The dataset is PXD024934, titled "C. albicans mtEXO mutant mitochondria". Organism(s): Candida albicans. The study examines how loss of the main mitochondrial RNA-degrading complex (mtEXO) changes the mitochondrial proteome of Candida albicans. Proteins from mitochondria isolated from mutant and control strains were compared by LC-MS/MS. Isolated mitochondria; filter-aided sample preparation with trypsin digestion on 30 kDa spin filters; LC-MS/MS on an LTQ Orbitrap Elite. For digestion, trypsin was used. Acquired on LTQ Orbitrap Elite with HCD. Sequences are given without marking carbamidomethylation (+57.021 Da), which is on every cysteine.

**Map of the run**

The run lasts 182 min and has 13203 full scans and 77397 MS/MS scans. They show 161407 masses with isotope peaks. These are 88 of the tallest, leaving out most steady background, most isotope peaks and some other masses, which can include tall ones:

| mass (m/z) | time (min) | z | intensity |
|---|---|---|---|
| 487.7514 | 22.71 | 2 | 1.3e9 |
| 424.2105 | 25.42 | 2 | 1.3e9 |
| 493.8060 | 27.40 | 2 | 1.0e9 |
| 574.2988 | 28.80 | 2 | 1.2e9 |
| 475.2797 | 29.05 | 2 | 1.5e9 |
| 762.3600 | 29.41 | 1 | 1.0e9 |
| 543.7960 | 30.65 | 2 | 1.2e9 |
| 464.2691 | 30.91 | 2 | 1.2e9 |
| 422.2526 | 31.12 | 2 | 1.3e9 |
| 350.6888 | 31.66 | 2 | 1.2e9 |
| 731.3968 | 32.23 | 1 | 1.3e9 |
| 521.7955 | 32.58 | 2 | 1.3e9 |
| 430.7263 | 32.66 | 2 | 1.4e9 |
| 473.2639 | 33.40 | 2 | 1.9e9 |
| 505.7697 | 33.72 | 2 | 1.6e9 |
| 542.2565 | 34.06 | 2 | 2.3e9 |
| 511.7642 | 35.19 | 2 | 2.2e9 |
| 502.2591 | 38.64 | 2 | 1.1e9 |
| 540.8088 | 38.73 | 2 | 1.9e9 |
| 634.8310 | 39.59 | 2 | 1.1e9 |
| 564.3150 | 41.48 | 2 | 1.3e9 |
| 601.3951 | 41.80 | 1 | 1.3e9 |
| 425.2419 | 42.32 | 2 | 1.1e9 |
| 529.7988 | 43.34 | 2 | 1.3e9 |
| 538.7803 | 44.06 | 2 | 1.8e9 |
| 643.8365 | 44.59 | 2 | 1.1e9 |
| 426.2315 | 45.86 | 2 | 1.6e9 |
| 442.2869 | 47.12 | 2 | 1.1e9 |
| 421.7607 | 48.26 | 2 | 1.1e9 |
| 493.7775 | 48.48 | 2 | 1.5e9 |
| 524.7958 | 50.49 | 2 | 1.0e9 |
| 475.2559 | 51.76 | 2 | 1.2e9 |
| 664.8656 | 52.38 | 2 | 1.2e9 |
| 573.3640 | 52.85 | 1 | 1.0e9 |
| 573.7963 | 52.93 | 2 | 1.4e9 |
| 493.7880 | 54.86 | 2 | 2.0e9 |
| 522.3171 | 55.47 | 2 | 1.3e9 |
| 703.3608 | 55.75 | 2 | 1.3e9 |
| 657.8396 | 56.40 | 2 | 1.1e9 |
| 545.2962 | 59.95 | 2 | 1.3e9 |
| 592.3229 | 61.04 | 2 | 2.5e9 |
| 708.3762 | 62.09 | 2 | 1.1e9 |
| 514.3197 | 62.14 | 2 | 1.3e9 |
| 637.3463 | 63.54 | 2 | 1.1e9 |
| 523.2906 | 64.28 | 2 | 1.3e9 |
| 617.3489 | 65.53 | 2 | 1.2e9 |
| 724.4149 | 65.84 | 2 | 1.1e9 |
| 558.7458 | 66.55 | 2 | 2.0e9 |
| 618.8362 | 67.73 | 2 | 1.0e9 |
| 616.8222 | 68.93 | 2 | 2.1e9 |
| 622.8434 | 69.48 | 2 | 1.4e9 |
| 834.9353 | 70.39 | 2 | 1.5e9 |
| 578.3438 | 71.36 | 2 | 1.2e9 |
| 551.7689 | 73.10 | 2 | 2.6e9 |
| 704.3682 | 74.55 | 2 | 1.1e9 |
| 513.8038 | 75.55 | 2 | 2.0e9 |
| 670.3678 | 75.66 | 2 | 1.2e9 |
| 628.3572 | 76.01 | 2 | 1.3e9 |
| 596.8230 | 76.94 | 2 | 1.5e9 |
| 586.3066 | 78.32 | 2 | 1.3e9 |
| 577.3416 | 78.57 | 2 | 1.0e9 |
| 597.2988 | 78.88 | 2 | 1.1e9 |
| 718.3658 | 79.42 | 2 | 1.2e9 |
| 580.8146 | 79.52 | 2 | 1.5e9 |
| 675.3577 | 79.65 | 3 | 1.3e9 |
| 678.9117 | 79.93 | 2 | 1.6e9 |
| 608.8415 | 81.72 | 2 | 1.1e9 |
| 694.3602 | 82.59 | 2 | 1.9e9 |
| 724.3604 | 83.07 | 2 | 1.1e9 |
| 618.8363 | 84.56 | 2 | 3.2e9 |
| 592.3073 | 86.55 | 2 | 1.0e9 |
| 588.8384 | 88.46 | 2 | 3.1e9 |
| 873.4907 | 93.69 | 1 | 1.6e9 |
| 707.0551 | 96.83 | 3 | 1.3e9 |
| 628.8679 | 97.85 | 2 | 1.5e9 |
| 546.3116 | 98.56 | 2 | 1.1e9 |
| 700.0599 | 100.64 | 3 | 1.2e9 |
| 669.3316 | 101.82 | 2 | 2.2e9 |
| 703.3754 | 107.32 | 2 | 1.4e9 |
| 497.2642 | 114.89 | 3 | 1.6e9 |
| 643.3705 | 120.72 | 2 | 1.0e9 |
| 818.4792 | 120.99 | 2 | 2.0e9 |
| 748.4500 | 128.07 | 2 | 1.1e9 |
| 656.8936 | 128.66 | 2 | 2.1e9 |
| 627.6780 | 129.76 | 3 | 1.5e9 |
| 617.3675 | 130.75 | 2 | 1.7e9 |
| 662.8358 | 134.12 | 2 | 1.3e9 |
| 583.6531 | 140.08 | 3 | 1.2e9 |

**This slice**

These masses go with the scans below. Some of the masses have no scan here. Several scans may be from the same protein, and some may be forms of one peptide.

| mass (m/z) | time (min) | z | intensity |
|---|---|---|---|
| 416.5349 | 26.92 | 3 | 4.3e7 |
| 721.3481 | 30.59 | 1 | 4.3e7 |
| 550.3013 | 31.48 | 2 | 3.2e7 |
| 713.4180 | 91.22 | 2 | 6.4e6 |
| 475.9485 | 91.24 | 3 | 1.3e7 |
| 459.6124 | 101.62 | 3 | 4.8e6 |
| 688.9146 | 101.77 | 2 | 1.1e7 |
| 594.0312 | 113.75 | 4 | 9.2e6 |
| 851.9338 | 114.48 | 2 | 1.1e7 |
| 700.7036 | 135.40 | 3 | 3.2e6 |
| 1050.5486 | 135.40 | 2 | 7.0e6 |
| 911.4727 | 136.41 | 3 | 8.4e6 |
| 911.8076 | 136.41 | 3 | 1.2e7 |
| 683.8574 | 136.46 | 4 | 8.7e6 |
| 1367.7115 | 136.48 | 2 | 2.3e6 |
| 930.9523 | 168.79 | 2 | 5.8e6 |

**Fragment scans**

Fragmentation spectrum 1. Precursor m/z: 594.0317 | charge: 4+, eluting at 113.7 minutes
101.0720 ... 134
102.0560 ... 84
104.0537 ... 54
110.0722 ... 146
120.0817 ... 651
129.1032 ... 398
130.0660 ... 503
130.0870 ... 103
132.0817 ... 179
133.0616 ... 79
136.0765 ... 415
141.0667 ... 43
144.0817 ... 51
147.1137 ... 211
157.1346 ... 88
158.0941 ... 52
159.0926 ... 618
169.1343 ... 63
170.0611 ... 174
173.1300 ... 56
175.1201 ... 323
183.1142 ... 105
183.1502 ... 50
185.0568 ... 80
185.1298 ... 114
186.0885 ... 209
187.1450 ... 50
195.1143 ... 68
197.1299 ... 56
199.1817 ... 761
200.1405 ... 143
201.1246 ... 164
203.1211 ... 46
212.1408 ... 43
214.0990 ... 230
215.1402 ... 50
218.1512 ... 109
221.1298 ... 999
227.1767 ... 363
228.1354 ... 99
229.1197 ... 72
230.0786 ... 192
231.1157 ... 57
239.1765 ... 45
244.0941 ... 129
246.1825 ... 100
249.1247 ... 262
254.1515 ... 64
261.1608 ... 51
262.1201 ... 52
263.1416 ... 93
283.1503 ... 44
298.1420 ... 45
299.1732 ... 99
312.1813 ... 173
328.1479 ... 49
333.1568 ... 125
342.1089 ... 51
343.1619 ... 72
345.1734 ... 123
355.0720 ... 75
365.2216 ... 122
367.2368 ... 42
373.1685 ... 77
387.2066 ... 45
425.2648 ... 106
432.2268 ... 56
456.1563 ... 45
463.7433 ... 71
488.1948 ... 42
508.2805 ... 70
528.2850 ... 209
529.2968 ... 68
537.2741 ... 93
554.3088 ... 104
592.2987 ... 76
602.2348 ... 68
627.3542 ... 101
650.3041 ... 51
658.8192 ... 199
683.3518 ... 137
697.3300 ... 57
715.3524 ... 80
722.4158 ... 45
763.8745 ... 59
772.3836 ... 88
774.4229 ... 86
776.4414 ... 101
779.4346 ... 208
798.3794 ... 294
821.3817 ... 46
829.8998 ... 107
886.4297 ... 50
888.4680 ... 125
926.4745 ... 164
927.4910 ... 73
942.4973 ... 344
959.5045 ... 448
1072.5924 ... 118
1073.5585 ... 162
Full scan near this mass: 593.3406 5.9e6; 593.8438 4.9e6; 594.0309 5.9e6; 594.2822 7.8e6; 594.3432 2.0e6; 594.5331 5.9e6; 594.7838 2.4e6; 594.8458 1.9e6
Peak identities: {"175.1201": "y(1)", "312.1813": "y(2)", "425.2648": "y(3)", "554.3088": "y(4)", "683.3518": "y(5)", "798.3794": "y(6)", "926.4745": "y(7)", "463.7433": "y(7)++", "537.2741": "y(8)++", "658.8192": "y(10)++", "715.3524": "y(11)++", "772.3836": "y(12)++", "829.8998": "y(13)++", "886.4297": "y(14)++", "373.1685": "b(2)", "488.1948": "b(3)", "602.2348": "b(4)", "158.0941": "y(1)-NH3", "592.2987": "y(9)-H2O++", "650.3041": "y(10)-NH3++", "763.8745": "y(12)-NH3++", "821.3817": "y(13)-NH3++", "345.1734": "a(2)", "343.1619": "internal DNL", "101.0720": "imm. Q", "102.0560": "imm. E", "110.0722": "imm. H", "120.0817": "imm. F", "159.0926": "imm. W"}
Leading candidate: WWDNLDNLDQFKDEEIHR
Estimated confidence: near certain
Competing matches: none close
Source protein: Isopentenyl-diphosphate delta-isomerase (IDI1, A0A1D8PLI2)
Likely co-fragmented peptide: ILANFVYFAK, charge 2, m/z 593.34; its peaks: y(1) 147.1137, y(2) 218.1512, b(2) 227.1767, y(3) 365.2216, y(4) 528.2850, y(5) 627.3542, y(6) 774.4229, y(7) 888.4680, y(8) 959.5045, y(9) 1072.5924

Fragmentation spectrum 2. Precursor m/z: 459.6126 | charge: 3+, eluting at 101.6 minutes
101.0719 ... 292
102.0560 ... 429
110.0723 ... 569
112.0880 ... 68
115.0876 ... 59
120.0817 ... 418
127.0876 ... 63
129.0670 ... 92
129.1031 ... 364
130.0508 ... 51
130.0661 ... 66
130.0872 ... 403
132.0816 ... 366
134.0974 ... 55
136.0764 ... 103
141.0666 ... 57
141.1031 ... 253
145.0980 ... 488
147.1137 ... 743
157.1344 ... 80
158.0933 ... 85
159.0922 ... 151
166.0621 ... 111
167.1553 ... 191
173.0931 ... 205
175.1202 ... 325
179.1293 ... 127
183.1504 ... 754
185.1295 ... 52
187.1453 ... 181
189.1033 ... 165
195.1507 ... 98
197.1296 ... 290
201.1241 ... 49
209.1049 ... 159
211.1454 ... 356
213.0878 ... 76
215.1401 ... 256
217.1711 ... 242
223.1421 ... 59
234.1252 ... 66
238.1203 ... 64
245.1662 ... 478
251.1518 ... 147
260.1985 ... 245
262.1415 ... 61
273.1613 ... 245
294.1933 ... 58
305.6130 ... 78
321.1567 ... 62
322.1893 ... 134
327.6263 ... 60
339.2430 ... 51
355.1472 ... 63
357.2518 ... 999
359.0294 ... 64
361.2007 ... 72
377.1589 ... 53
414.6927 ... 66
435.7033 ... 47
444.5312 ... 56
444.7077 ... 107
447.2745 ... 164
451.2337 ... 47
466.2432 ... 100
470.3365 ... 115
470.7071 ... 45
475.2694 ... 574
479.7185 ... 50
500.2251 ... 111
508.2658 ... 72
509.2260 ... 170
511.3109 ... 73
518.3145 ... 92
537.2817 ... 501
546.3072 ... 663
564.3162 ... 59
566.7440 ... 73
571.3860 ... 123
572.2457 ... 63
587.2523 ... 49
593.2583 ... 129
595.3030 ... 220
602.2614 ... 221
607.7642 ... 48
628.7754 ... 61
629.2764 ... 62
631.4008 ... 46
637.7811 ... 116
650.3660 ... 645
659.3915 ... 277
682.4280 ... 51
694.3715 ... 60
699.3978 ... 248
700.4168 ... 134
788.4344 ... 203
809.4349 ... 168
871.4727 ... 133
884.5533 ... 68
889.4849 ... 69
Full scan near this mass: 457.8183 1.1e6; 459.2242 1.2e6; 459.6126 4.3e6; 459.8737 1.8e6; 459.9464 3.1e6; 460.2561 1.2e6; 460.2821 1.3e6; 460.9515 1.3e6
Peak identities: {"147.1137": "y(1)", "260.1985": "y(2)", "357.2518": "y(3)", "179.1293": "y(3)++", "470.3365": "y(4)", "571.3860": "y(5)", "884.5533": "y(8)", "511.3109": "y(9)++", "564.3162": "b(5)", "129.1031": "y(1)-H2O", "130.0872": "y(1)-NH3", "339.2430": "y(3)-H2O", "475.2694": "b(4)-H2O", "546.3072": "b(5)-H2O", "659.3915": "b(6)-H2O", "788.4344": "b(7)-H2O", "889.4849": "b(8)-H2O", "102.0560": "a(1)", "215.1401": "a(2)", "322.1893": "internal IHA", "451.2337": "internal HALE", "110.0723": "imm. H"}
Leading candidate: ELIHALETLPIK
Estimated confidence: near certain
Competing matches: none close
Source protein: Transcription factor IWS1 (IWS1, Q5AAR0)

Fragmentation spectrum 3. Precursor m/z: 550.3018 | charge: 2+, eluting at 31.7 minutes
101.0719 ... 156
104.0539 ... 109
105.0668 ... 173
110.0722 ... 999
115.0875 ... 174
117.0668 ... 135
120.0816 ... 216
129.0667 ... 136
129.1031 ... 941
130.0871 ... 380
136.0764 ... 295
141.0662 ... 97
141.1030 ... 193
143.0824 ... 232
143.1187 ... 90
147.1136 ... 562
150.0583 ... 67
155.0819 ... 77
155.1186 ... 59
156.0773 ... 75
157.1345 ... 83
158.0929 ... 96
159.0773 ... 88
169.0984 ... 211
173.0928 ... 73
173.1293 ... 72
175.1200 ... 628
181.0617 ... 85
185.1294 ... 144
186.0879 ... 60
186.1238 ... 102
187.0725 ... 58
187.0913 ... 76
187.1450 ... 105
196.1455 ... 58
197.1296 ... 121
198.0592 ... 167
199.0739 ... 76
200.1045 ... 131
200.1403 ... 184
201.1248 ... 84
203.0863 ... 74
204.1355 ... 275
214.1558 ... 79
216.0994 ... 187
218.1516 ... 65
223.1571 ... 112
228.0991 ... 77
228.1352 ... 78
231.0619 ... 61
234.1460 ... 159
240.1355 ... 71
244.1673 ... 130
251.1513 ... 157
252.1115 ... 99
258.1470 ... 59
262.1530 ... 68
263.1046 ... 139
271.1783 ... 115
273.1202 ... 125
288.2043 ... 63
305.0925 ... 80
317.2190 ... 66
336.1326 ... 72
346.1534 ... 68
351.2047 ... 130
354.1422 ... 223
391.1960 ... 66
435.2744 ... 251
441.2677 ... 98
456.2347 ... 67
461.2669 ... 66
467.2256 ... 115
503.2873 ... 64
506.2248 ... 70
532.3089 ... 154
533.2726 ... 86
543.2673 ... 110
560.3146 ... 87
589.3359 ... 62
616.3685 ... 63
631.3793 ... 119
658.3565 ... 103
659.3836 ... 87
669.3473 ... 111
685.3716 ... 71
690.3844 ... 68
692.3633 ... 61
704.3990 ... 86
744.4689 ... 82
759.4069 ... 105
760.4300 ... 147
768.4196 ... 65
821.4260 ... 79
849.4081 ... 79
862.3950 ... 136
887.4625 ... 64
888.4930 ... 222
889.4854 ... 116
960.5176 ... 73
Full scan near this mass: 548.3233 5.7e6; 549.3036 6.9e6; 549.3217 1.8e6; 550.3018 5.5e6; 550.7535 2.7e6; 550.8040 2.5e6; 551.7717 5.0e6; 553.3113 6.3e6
Peak identities: {"147.1136": "y(1)", "204.1355": "y(2)", "317.2190": "y(3)", "461.2669": "y(5)", "532.3089": "y(6)", "631.3793": "y(7)", "744.4689": "y(8)", "441.2677": "y(9)++", "354.1422": "b(3)", "467.2256": "b(4)", "391.1960": "b(8)++", "129.1031": "y(1)-H2O", "130.0871": "y(1)-NH3", "186.1238": "y(2)-H2O", "258.1470": "y(6)-NH3++", "199.0739": "b(2)-H2O", "336.1326": "b(3)-H2O", "216.0994": "internal ASG", "228.1352": "internal GIG", "110.0722": "imm. H"}
Leading candidate: TDHLVASGIGK as its M+2 isotope
Estimated confidence: very likely
Competing matches: none close
Source protein: Transcription factor IWS1 (IWS1, Q5AAR0)

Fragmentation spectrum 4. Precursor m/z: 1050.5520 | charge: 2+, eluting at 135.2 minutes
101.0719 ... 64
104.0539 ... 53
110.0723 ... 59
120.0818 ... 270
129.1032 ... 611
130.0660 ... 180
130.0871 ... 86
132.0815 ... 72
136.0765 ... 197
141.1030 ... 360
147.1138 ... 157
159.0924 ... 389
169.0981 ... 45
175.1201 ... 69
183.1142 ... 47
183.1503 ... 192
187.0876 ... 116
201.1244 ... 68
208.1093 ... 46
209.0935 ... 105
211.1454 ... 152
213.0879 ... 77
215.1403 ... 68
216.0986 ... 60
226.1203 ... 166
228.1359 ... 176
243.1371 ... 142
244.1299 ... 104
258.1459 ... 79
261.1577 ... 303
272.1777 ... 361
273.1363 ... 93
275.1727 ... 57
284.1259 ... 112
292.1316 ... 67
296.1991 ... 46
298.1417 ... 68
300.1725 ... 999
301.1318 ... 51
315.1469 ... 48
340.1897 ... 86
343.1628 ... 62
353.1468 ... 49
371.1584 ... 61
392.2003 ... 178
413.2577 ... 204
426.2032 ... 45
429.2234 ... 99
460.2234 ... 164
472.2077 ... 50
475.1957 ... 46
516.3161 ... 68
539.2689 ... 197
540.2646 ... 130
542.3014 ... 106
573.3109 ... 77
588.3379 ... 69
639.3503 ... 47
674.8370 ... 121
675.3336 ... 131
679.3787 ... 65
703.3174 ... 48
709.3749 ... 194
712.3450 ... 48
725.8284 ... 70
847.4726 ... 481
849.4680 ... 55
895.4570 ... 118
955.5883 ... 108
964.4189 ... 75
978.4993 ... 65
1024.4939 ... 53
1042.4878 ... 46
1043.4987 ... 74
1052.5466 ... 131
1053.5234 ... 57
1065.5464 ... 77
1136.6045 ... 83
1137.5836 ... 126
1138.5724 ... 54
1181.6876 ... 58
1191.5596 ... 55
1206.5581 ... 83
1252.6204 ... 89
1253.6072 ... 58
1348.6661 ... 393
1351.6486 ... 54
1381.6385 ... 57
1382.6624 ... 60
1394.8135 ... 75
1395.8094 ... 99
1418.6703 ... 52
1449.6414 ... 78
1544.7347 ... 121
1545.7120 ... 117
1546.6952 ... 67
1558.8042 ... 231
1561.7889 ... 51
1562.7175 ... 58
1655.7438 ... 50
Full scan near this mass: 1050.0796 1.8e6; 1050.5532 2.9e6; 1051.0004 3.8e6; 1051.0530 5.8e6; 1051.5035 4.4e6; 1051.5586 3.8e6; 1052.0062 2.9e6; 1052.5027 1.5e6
Peak identities: {"147.1138": "y(1)", "275.1727": "y(2)", "516.3161": "y(4)", "679.3787": "y(5)", "847.4726": "y(7)", "1065.5464": "y(9)", "1348.6661": "y(12)", "674.8370": "y(12)++", "1558.8042": "y(14)", "300.1725": "b(2)", "413.2577": "b(3)", "542.3014": "b(4)", "639.3503": "b(5)", "129.1032": "y(1)-H2O", "130.0871": "y(1)-NH3", "258.1459": "y(2)-NH3", "272.1777": "a(2)", "284.1259": "internal PDA", "340.1897": "internal LEP", "371.1584": "internal PDAS", "460.2234": "internal PAYQ", "573.3109": "internal PAYQI", "101.0719": "imm. Q", "104.0539": "imm. M", "136.0765": "imm. Y", "159.0924": "imm. W", "675.3336": "y(12)++ iso1"}
Leading candidate: LWLEPLPDASMPAYQIQK
Estimated confidence: near certain
Competing matches: none close
Source protein: Transcription factor IWS1 (IWS1, Q5AAR0)
Likely co-fragmented peptide: KNWQYEDLEWGLFMNK, charge 2, m/z 1051.00; its peaks: y(2) 261.1577, y(3) 392.2003, y(4) 539.2689, y(6) 709.3749, y(7) 895.4570, b(7) 964.4189, y(8) 1024.4939, y(9) 1137.5836, b(9) 1206.5581

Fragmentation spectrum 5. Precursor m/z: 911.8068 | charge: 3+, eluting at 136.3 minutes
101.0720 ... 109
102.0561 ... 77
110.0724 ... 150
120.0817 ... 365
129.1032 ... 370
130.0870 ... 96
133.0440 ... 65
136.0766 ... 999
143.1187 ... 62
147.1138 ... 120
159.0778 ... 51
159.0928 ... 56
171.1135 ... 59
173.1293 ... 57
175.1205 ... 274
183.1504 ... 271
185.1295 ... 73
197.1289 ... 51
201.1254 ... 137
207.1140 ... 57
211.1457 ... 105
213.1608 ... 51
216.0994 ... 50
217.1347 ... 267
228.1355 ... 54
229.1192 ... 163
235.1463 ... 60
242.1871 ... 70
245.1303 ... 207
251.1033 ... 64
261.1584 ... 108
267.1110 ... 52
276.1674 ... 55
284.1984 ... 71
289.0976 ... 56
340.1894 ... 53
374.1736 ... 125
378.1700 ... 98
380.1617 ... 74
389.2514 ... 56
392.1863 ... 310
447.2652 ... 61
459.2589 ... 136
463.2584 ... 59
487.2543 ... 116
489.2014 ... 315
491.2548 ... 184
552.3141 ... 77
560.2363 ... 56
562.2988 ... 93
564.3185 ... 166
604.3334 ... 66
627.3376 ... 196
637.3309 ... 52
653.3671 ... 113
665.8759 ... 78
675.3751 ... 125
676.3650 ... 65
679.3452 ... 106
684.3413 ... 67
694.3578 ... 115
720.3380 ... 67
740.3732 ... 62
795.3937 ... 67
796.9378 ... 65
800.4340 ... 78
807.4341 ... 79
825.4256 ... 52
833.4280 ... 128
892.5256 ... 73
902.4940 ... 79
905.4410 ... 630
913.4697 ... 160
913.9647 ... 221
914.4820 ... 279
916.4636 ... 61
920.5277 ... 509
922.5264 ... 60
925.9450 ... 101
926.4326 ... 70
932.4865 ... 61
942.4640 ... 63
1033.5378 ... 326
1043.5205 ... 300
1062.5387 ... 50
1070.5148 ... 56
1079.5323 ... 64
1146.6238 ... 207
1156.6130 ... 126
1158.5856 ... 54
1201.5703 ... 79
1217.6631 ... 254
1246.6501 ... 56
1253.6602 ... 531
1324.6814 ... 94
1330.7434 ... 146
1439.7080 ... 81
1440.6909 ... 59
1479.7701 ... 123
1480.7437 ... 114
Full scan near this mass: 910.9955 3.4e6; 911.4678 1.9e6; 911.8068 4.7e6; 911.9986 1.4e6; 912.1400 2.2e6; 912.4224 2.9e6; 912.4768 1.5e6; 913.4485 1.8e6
Peak identities: {"175.1205": "y(1)", "276.1674": "y(2)", "389.2514": "y(3)", "552.3141": "y(4)", "653.3671": "y(5)", "800.4340": "y(6)", "914.4820": "y(7)", "1043.5205": "y(8)", "1156.6130": "y(9)", "1253.6602": "y(10)", "627.3376": "y(10)++", "1324.6814": "y(11)", "1439.7080": "y(12)", "242.1871": "b(2)", "637.3309": "b(5)", "807.4341": "b(7)", "920.5277": "b(8)", "1479.7701": "b(13)", "740.3732": "b(13)++", "491.2548": "b(4)-NH3", "902.4940": "b(8)-H2O", "1146.6238": "b(10)-H2O", "892.5256": "a(8)", "284.1984": "internal LGI", "340.1894": "internal PIE", "374.1736": "internal PFE", "487.2543": "internal IPFE", "489.2014": "internal PFED", "560.2363": "internal PFEDA", "102.0561": "imm. E", "110.0724": "imm. H", "120.0817": "imm. F", "136.0766": "imm. Y"}
Leading candidate: KLEHELGIPFEDAPIENFTYLTR as its M+1 isotope
Estimated confidence: near certain
Competing matches: none close
Source protein: Isopentenyl-diphosphate delta-isomerase (IDI1, A0A1D8PLI2)

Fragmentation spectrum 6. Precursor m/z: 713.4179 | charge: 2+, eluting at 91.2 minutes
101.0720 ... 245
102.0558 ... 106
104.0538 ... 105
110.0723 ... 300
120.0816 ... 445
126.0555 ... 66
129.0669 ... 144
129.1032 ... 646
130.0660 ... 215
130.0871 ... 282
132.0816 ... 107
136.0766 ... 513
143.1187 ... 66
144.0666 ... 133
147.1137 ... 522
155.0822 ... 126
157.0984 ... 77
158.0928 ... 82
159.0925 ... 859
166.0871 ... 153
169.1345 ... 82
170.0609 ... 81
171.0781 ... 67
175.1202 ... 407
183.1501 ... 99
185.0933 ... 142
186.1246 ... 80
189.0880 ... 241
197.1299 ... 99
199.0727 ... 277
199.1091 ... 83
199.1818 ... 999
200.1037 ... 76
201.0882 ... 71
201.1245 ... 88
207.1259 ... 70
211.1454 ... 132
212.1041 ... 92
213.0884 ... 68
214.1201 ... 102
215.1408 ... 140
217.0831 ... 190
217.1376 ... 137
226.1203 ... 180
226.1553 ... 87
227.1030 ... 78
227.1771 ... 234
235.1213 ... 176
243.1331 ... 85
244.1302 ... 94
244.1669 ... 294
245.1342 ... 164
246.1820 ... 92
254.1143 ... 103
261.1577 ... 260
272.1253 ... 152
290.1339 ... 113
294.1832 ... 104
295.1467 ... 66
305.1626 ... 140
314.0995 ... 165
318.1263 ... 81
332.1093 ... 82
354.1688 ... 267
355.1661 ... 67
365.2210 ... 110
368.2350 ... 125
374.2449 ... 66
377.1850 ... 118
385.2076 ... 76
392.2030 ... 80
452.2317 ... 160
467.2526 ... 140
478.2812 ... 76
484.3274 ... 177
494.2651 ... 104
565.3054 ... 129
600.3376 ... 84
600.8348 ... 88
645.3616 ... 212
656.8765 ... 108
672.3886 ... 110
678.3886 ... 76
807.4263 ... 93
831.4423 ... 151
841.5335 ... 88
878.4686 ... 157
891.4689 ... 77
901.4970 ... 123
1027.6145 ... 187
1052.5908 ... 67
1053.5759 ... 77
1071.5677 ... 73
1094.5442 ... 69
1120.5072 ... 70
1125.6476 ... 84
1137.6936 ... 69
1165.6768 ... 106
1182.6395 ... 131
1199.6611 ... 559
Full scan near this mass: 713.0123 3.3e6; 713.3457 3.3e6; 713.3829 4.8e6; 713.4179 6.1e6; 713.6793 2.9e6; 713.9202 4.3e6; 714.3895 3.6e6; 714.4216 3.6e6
Peak identities: {"147.1137": "y(1)", "261.1577": "y(2)", "374.2449": "y(3)", "841.5335": "y(7)", "1027.6145": "y(8)", "1199.6611": "y(10)", "600.3376": "y(10)++", "656.8765": "y(11)++", "227.1771": "b(2)", "1052.5908": "b(9)", "1165.6768": "b(10)", "129.1032": "y(1)-H2O", "130.0871": "y(1)-NH3", "244.1302": "y(2)-NH3", "1182.6395": "y(10)-NH3", "199.1818": "a(2)", "1137.6936": "a(10)", "159.0925": "imm. W", "600.8348": "y(10)++ iso1"}
Leading candidate: LIGDWTRPILNK
Estimated confidence: near certain
Competing matches: none close
Source protein: Transcription factor IWS1 (IWS1, Q5AAR0)
Likely co-fragmented peptide: DTDSEAEIAEAFK, charge 2, m/z 713.32; its peaks: b(2) 217.0831, y(2) 294.1832, b(3) 332.1093, y(3) 365.2210, y(4) 494.2651, y(5) 565.3054, y(6) 678.3886, y(7) 807.4263, y(8) 878.4686, y(10) 1094.5442

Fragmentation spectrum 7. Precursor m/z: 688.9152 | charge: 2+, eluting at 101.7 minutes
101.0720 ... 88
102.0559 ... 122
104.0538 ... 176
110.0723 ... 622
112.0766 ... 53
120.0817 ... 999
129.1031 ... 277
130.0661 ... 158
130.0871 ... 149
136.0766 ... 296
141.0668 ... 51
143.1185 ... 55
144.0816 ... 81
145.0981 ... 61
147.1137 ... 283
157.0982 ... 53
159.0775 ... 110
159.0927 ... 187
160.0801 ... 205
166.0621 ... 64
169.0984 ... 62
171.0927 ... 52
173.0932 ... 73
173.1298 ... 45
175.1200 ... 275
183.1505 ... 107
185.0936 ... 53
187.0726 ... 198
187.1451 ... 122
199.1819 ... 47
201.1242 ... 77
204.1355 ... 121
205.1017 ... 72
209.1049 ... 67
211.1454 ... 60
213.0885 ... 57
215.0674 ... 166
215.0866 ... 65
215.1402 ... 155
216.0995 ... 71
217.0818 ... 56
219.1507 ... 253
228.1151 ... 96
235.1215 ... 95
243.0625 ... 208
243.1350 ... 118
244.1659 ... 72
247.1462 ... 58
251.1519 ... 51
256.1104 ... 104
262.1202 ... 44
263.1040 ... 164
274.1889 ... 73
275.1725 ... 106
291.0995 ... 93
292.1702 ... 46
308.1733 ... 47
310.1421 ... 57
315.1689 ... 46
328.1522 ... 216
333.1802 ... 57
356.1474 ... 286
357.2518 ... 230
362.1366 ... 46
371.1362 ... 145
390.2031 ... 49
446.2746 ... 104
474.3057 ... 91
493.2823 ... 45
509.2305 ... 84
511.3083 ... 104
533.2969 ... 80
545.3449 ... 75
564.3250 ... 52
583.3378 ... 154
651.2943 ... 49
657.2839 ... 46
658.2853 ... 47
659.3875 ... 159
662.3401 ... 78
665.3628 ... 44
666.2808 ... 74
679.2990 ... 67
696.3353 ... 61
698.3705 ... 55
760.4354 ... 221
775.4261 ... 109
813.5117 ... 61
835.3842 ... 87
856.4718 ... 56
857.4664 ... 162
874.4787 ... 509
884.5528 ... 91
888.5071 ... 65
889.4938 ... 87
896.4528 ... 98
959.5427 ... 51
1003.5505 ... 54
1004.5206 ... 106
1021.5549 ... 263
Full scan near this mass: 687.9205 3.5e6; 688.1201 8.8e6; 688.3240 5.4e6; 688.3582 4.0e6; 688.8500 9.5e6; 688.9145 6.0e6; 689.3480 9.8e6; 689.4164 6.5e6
The same neutral mass as scan 2, at another charge and at about the same time. Recurring here: that scan's y(1), y(3), y(8) and y(9)++.
Peak identities: {"147.1137": "y(1)", "357.2518": "y(3)", "813.5117": "y(7)", "884.5528": "y(8)", "511.3083": "y(9)++", "243.1350": "b(2)", "493.2823": "b(4)", "129.1031": "y(1)-H2O", "130.0871": "y(1)-NH3", "659.3875": "b(6)-H2O", "102.0559": "a(1)", "215.1402": "a(2)", "110.0723": "imm. H"}
Leading candidate: ELIHALETLPIK
Estimated confidence: near certain
Competing matches: none close
Source protein: Transcription factor IWS1 (IWS1, Q5AAR0)

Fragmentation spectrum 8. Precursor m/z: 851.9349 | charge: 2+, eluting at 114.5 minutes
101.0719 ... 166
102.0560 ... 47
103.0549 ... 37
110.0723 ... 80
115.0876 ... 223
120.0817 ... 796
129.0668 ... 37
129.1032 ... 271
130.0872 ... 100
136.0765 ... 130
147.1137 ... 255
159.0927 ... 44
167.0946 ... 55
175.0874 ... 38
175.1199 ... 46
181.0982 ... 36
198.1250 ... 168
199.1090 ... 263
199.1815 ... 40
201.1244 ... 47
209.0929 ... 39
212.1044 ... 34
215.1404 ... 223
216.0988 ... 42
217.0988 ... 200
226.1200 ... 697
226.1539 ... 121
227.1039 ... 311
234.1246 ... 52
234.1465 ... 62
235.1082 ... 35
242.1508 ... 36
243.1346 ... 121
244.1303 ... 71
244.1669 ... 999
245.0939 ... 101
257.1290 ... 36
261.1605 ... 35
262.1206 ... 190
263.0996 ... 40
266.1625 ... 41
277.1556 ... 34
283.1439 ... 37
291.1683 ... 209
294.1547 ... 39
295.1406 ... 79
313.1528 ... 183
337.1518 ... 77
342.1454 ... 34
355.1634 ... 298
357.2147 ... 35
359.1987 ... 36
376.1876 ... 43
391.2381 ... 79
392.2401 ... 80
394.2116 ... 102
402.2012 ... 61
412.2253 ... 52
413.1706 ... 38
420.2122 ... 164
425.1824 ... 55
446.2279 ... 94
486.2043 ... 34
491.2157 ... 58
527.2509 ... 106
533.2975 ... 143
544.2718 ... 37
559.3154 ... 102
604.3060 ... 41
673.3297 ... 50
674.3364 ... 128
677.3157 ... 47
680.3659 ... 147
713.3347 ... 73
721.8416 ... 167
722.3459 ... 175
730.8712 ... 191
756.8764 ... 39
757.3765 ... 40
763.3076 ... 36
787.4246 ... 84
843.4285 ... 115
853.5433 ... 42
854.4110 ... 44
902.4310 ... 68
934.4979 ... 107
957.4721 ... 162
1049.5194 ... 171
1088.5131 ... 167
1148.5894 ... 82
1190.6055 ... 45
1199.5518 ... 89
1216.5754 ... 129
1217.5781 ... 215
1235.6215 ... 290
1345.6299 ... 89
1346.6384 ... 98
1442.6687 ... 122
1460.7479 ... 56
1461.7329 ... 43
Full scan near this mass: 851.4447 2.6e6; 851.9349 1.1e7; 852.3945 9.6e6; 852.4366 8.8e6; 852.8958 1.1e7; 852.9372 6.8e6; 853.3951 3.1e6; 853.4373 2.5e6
Peak identities: {"147.1137": "y(1)", "244.1669": "y(2)", "359.1987": "y(3)", "446.2279": "y(4)", "559.3154": "y(5)", "674.3364": "y(6)", "787.4246": "y(7)", "394.2116": "y(7)++", "934.4979": "y(8)", "1049.5194": "y(9)", "1148.5894": "y(10)", "1235.6215": "y(11)", "1460.7479": "y(13)", "730.8712": "y(13)++", "243.1346": "b(2)", "129.1032": "y(1)-H2O", "130.0872": "y(1)-NH3", "1442.6687": "b(13)-NH3", "215.1404": "a(2)", "843.4285": "precursor-NH3++", "295.1406": "internal PQS-H2O", "313.1528": "internal PQS", "337.1518": "internal EPQ-H2O", "355.1634": "internal EPQ", "376.1876": "internal DFL", "491.2157": "internal DFLD", "527.2509": "internal PQSVD", "101.0719": "imm. Q", "102.0560": "imm. E", "120.0817": "imm. F"}
Leading candidate: IEPQSVDFLDISDPK
Estimated confidence: near certain
Competing matches: none close
Source protein: Ubiquitin fusion degradation protein 1 (ECS3, Q5A0H8)
Likely co-fragmented peptide: FNPEQMNYFLEGSK, charge 2, m/z 852.40; its peaks: y(2) 234.1465, b(2) 262.1206, y(3) 291.1683, y(4) 420.2122, y(5) 533.2975, y(6) 680.3659, y(8) 957.4721, y(9) 1088.5131, y(10) 1216.5754

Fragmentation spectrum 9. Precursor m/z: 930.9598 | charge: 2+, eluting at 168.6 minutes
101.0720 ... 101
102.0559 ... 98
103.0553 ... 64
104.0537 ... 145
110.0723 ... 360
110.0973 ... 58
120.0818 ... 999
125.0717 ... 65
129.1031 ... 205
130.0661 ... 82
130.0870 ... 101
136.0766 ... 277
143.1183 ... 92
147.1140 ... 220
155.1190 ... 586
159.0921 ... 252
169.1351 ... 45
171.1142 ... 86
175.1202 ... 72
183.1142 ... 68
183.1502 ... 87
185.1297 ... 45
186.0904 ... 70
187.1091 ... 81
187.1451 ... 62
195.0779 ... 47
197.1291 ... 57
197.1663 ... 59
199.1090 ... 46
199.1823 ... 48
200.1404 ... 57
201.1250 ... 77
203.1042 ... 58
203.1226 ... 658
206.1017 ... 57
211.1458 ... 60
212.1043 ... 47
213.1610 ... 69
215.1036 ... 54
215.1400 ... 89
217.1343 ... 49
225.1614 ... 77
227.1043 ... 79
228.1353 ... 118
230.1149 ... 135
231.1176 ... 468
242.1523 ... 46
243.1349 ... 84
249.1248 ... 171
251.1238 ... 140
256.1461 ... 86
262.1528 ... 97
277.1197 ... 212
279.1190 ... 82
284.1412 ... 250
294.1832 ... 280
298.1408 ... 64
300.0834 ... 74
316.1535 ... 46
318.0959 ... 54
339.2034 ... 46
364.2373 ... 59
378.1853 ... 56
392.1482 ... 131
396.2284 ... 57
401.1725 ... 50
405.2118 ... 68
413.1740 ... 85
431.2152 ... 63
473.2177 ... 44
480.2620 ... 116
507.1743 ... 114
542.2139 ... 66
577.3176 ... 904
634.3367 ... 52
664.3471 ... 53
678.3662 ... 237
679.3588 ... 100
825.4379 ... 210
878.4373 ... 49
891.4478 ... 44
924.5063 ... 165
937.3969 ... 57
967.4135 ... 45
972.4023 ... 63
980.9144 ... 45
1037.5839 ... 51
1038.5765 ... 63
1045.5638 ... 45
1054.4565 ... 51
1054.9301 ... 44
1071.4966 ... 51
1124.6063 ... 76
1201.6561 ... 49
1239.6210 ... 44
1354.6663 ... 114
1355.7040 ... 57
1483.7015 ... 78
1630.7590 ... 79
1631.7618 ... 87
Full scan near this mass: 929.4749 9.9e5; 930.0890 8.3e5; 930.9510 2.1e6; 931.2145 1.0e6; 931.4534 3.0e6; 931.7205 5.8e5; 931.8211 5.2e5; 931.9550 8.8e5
Peak identities: {"147.1140": "y(1)", "294.1832": "y(2)", "480.2620": "y(3)", "577.3176": "y(4)", "678.3662": "y(5)", "825.4379": "y(6)", "924.5063": "y(7)", "1037.5839": "y(8)", "1124.6063": "y(9)", "1239.6210": "y(10)", "1354.6663": "y(11)", "1483.7015": "y(12)", "1630.7590": "y(13)", "231.1176": "b(2)", "378.1853": "b(3)", "937.3969": "b(8)", "129.1031": "y(1)-H2O", "130.0870": "y(1)-NH3", "203.1226": "a(2)", "171.1142": "internal TP-CO", "183.1142": "internal SL-H2O", "199.1090": "internal TP", "201.1250": "internal SL", "213.1610": "internal LV", "249.1248": "internal FT", "251.1238": "internal MF-CO", "256.1461": "internal PW-CO", "277.1197": "internal FE", "279.1190": "internal MF", "284.1412": "internal PW", "298.1408": "internal DSL-H2O", "300.0834": "internal DDS-H2O", "316.1535": "internal DSL", "318.0959": "internal DDS", "392.1482": "internal FED", "507.1743": "internal FEDD", "102.0559": "imm. E", "104.0537": "imm. M", "120.0818": "imm. F", "159.0921": "imm. W", "1631.7618": "y(13) iso1"}
Leading candidate: VMFEDDSLVFTPWFK
Estimated confidence: very likely
Competing matches: none close
Source protein: Isopentenyl-diphosphate delta-isomerase (IDI1, A0A1D8PLI2)

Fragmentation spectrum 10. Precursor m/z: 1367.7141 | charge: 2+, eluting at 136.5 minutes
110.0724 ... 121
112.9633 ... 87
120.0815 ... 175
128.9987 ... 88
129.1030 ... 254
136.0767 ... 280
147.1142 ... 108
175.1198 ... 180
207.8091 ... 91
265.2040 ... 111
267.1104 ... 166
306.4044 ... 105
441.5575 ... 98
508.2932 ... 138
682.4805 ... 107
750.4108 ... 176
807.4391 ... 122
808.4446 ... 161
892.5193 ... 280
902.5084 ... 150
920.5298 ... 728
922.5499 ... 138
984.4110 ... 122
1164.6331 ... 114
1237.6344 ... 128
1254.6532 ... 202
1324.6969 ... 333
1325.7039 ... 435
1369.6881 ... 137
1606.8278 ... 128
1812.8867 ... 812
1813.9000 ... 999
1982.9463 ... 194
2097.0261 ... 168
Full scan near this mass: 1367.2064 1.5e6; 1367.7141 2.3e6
Peak identities: {"175.1198": "y(1)", "1324.6969": "y(11)", "1812.8867": "y(15)", "1982.9463": "y(17)", "508.2932": "b(4)", "750.4108": "b(6)", "807.4391": "b(7)", "920.5298": "b(8)", "1164.6331": "b(10)", "902.5084": "b(8)-H2O", "267.1104": "internal EH", "110.0724": "imm. H", "120.0815": "imm. F", "136.0767": "imm. Y", "808.4446": "b(7) iso1", "1325.7039": "y(11) iso1", "1813.9000": "y(15) iso1"}
Leading candidate: KLEHELGIPFEDAPIENFTYLTR as its M+2 isotope
Estimated confidence: very likely
Competing matches: none close
Source protein: Isopentenyl-diphosphate delta-isomerase (IDI1, A0A1D8PLI2)

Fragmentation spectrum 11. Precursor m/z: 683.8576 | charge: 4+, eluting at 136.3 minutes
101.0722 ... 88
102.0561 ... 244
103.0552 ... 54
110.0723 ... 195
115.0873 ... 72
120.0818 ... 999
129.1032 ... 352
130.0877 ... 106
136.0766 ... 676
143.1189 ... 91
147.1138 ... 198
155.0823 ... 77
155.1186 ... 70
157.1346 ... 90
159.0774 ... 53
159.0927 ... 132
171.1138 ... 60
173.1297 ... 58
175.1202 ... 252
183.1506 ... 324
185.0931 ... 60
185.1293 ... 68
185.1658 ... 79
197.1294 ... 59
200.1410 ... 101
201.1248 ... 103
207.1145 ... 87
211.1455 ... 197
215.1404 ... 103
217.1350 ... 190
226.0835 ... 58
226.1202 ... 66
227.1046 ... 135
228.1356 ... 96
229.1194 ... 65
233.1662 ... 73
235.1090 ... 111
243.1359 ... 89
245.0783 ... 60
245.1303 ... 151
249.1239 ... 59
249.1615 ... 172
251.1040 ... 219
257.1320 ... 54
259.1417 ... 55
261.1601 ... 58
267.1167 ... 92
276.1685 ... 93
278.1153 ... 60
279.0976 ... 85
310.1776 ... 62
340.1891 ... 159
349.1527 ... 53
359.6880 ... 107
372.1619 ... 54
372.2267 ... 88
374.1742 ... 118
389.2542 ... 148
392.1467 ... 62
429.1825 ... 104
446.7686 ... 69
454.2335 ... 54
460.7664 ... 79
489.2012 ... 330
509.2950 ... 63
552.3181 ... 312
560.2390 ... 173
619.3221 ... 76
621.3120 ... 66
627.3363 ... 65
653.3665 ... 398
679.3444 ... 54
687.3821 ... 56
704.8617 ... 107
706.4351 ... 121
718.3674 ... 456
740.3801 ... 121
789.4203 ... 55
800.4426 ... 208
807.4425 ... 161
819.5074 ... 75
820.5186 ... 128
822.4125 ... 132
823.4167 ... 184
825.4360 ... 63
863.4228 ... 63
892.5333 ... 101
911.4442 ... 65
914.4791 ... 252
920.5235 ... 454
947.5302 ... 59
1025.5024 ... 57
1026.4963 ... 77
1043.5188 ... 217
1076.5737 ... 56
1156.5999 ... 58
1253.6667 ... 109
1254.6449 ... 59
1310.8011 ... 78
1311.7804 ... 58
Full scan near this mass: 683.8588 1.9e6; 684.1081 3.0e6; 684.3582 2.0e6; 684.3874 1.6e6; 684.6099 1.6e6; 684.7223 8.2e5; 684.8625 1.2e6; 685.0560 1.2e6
Peak identities: {"175.1202": "y(1)", "276.1685": "y(2)", "389.2542": "y(3)", "552.3181": "y(4)", "653.3665": "y(5)", "800.4426": "y(6)", "914.4791": "y(7)", "1043.5188": "y(8)", "1156.5999": "y(9)", "1253.6667": "y(10)", "627.3363": "y(10)++", "807.4425": "b(7)", "920.5235": "b(8)", "460.7664": "b(8)++", "509.2950": "b(9)++", "704.8617": "b(12)++", "740.3801": "b(13)++", "259.1417": "y(2)-NH3", "372.2267": "y(3)-NH3", "1025.5024": "y(8)-H2O", "1026.4963": "y(8)-NH3", "619.3221": "b(5)-H2O", "789.4203": "b(7)-H2O", "892.5333": "a(8)", "679.3444": "precursor-H2O++++", "143.1189": "internal LG-CO", "171.1138": "internal LG", "183.1506": "internal IP-CO", "197.1294": "internal LT-H2O", "211.1455": "internal IP", "215.1404": "internal LT", "217.1350": "internal PF-CO", "243.1359": "internal LE", "245.0783": "internal ED", "245.1303": "internal PF", "249.1239": "internal FT", "340.1891": "internal PIE", "374.1742": "internal PFE", "392.1467": "internal FED", "454.2335": "internal PIEN", "489.2012": "internal PFED", "560.2390": "internal PFEDA", "102.0561": "imm. E", "110.0723": "imm. H", "120.0818": "imm. F", "136.0766": "imm. Y"}
Leading candidate: KLEHELGIPFEDAPIENFTYLTR
Estimated confidence: near certain
Competing matches: none close
Source protein: Isopentenyl-diphosphate delta-isomerase (IDI1, A0A1D8PLI2)

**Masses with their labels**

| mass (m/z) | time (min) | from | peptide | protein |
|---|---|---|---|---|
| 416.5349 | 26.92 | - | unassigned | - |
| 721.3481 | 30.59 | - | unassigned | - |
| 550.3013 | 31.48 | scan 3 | TDHLVASGIGK as its M+2 isotope | IWS1 |
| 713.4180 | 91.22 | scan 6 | LIGDWTRPILNK | IWS1 |
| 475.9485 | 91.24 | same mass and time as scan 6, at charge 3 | LIGDWTRPILNK | IWS1 |
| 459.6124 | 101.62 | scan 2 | ELIHALETLPIK | IWS1 |
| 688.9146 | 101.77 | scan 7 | ELIHALETLPIK | IWS1 |
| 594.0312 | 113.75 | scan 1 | WWDNLDNLDQFKDEEIHR | IDI1 |
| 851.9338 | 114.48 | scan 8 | IEPQSVDFLDISDPK | ECS3 |
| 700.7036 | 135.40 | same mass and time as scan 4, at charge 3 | LWLEPLPDASMPAYQIQK | IWS1 |
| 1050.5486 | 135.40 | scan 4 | LWLEPLPDASMPAYQIQK | IWS1 |
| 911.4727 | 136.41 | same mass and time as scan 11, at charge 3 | KLEHELGIPFEDAPIENFTYLTR | IDI1 |
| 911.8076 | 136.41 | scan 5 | KLEHELGIPFEDAPIENFTYLTR as its M+1 isotope | IDI1 |
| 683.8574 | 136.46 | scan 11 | KLEHELGIPFEDAPIENFTYLTR | IDI1 |
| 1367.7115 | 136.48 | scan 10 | KLEHELGIPFEDAPIENFTYLTR as its M+2 isotope | IDI1 |
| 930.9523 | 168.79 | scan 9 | VMFEDDSLVFTPWFK | IDI1 |

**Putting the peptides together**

- Scans 1, 5, 9, 10 and 11: 3 peptides of Isopentenyl-diphosphate delta-isomerase (IDI1, A0A1D8PLI2). These scans cover residues 166-188, 241-255 and 265-282 of its 284 residues.
- Scans 2, 3, 4, 6 and 7: 4 peptides of Transcription factor IWS1 (IWS1, Q5AAR0). These scans cover residues 215-255 and 277-288 of its 400 residues.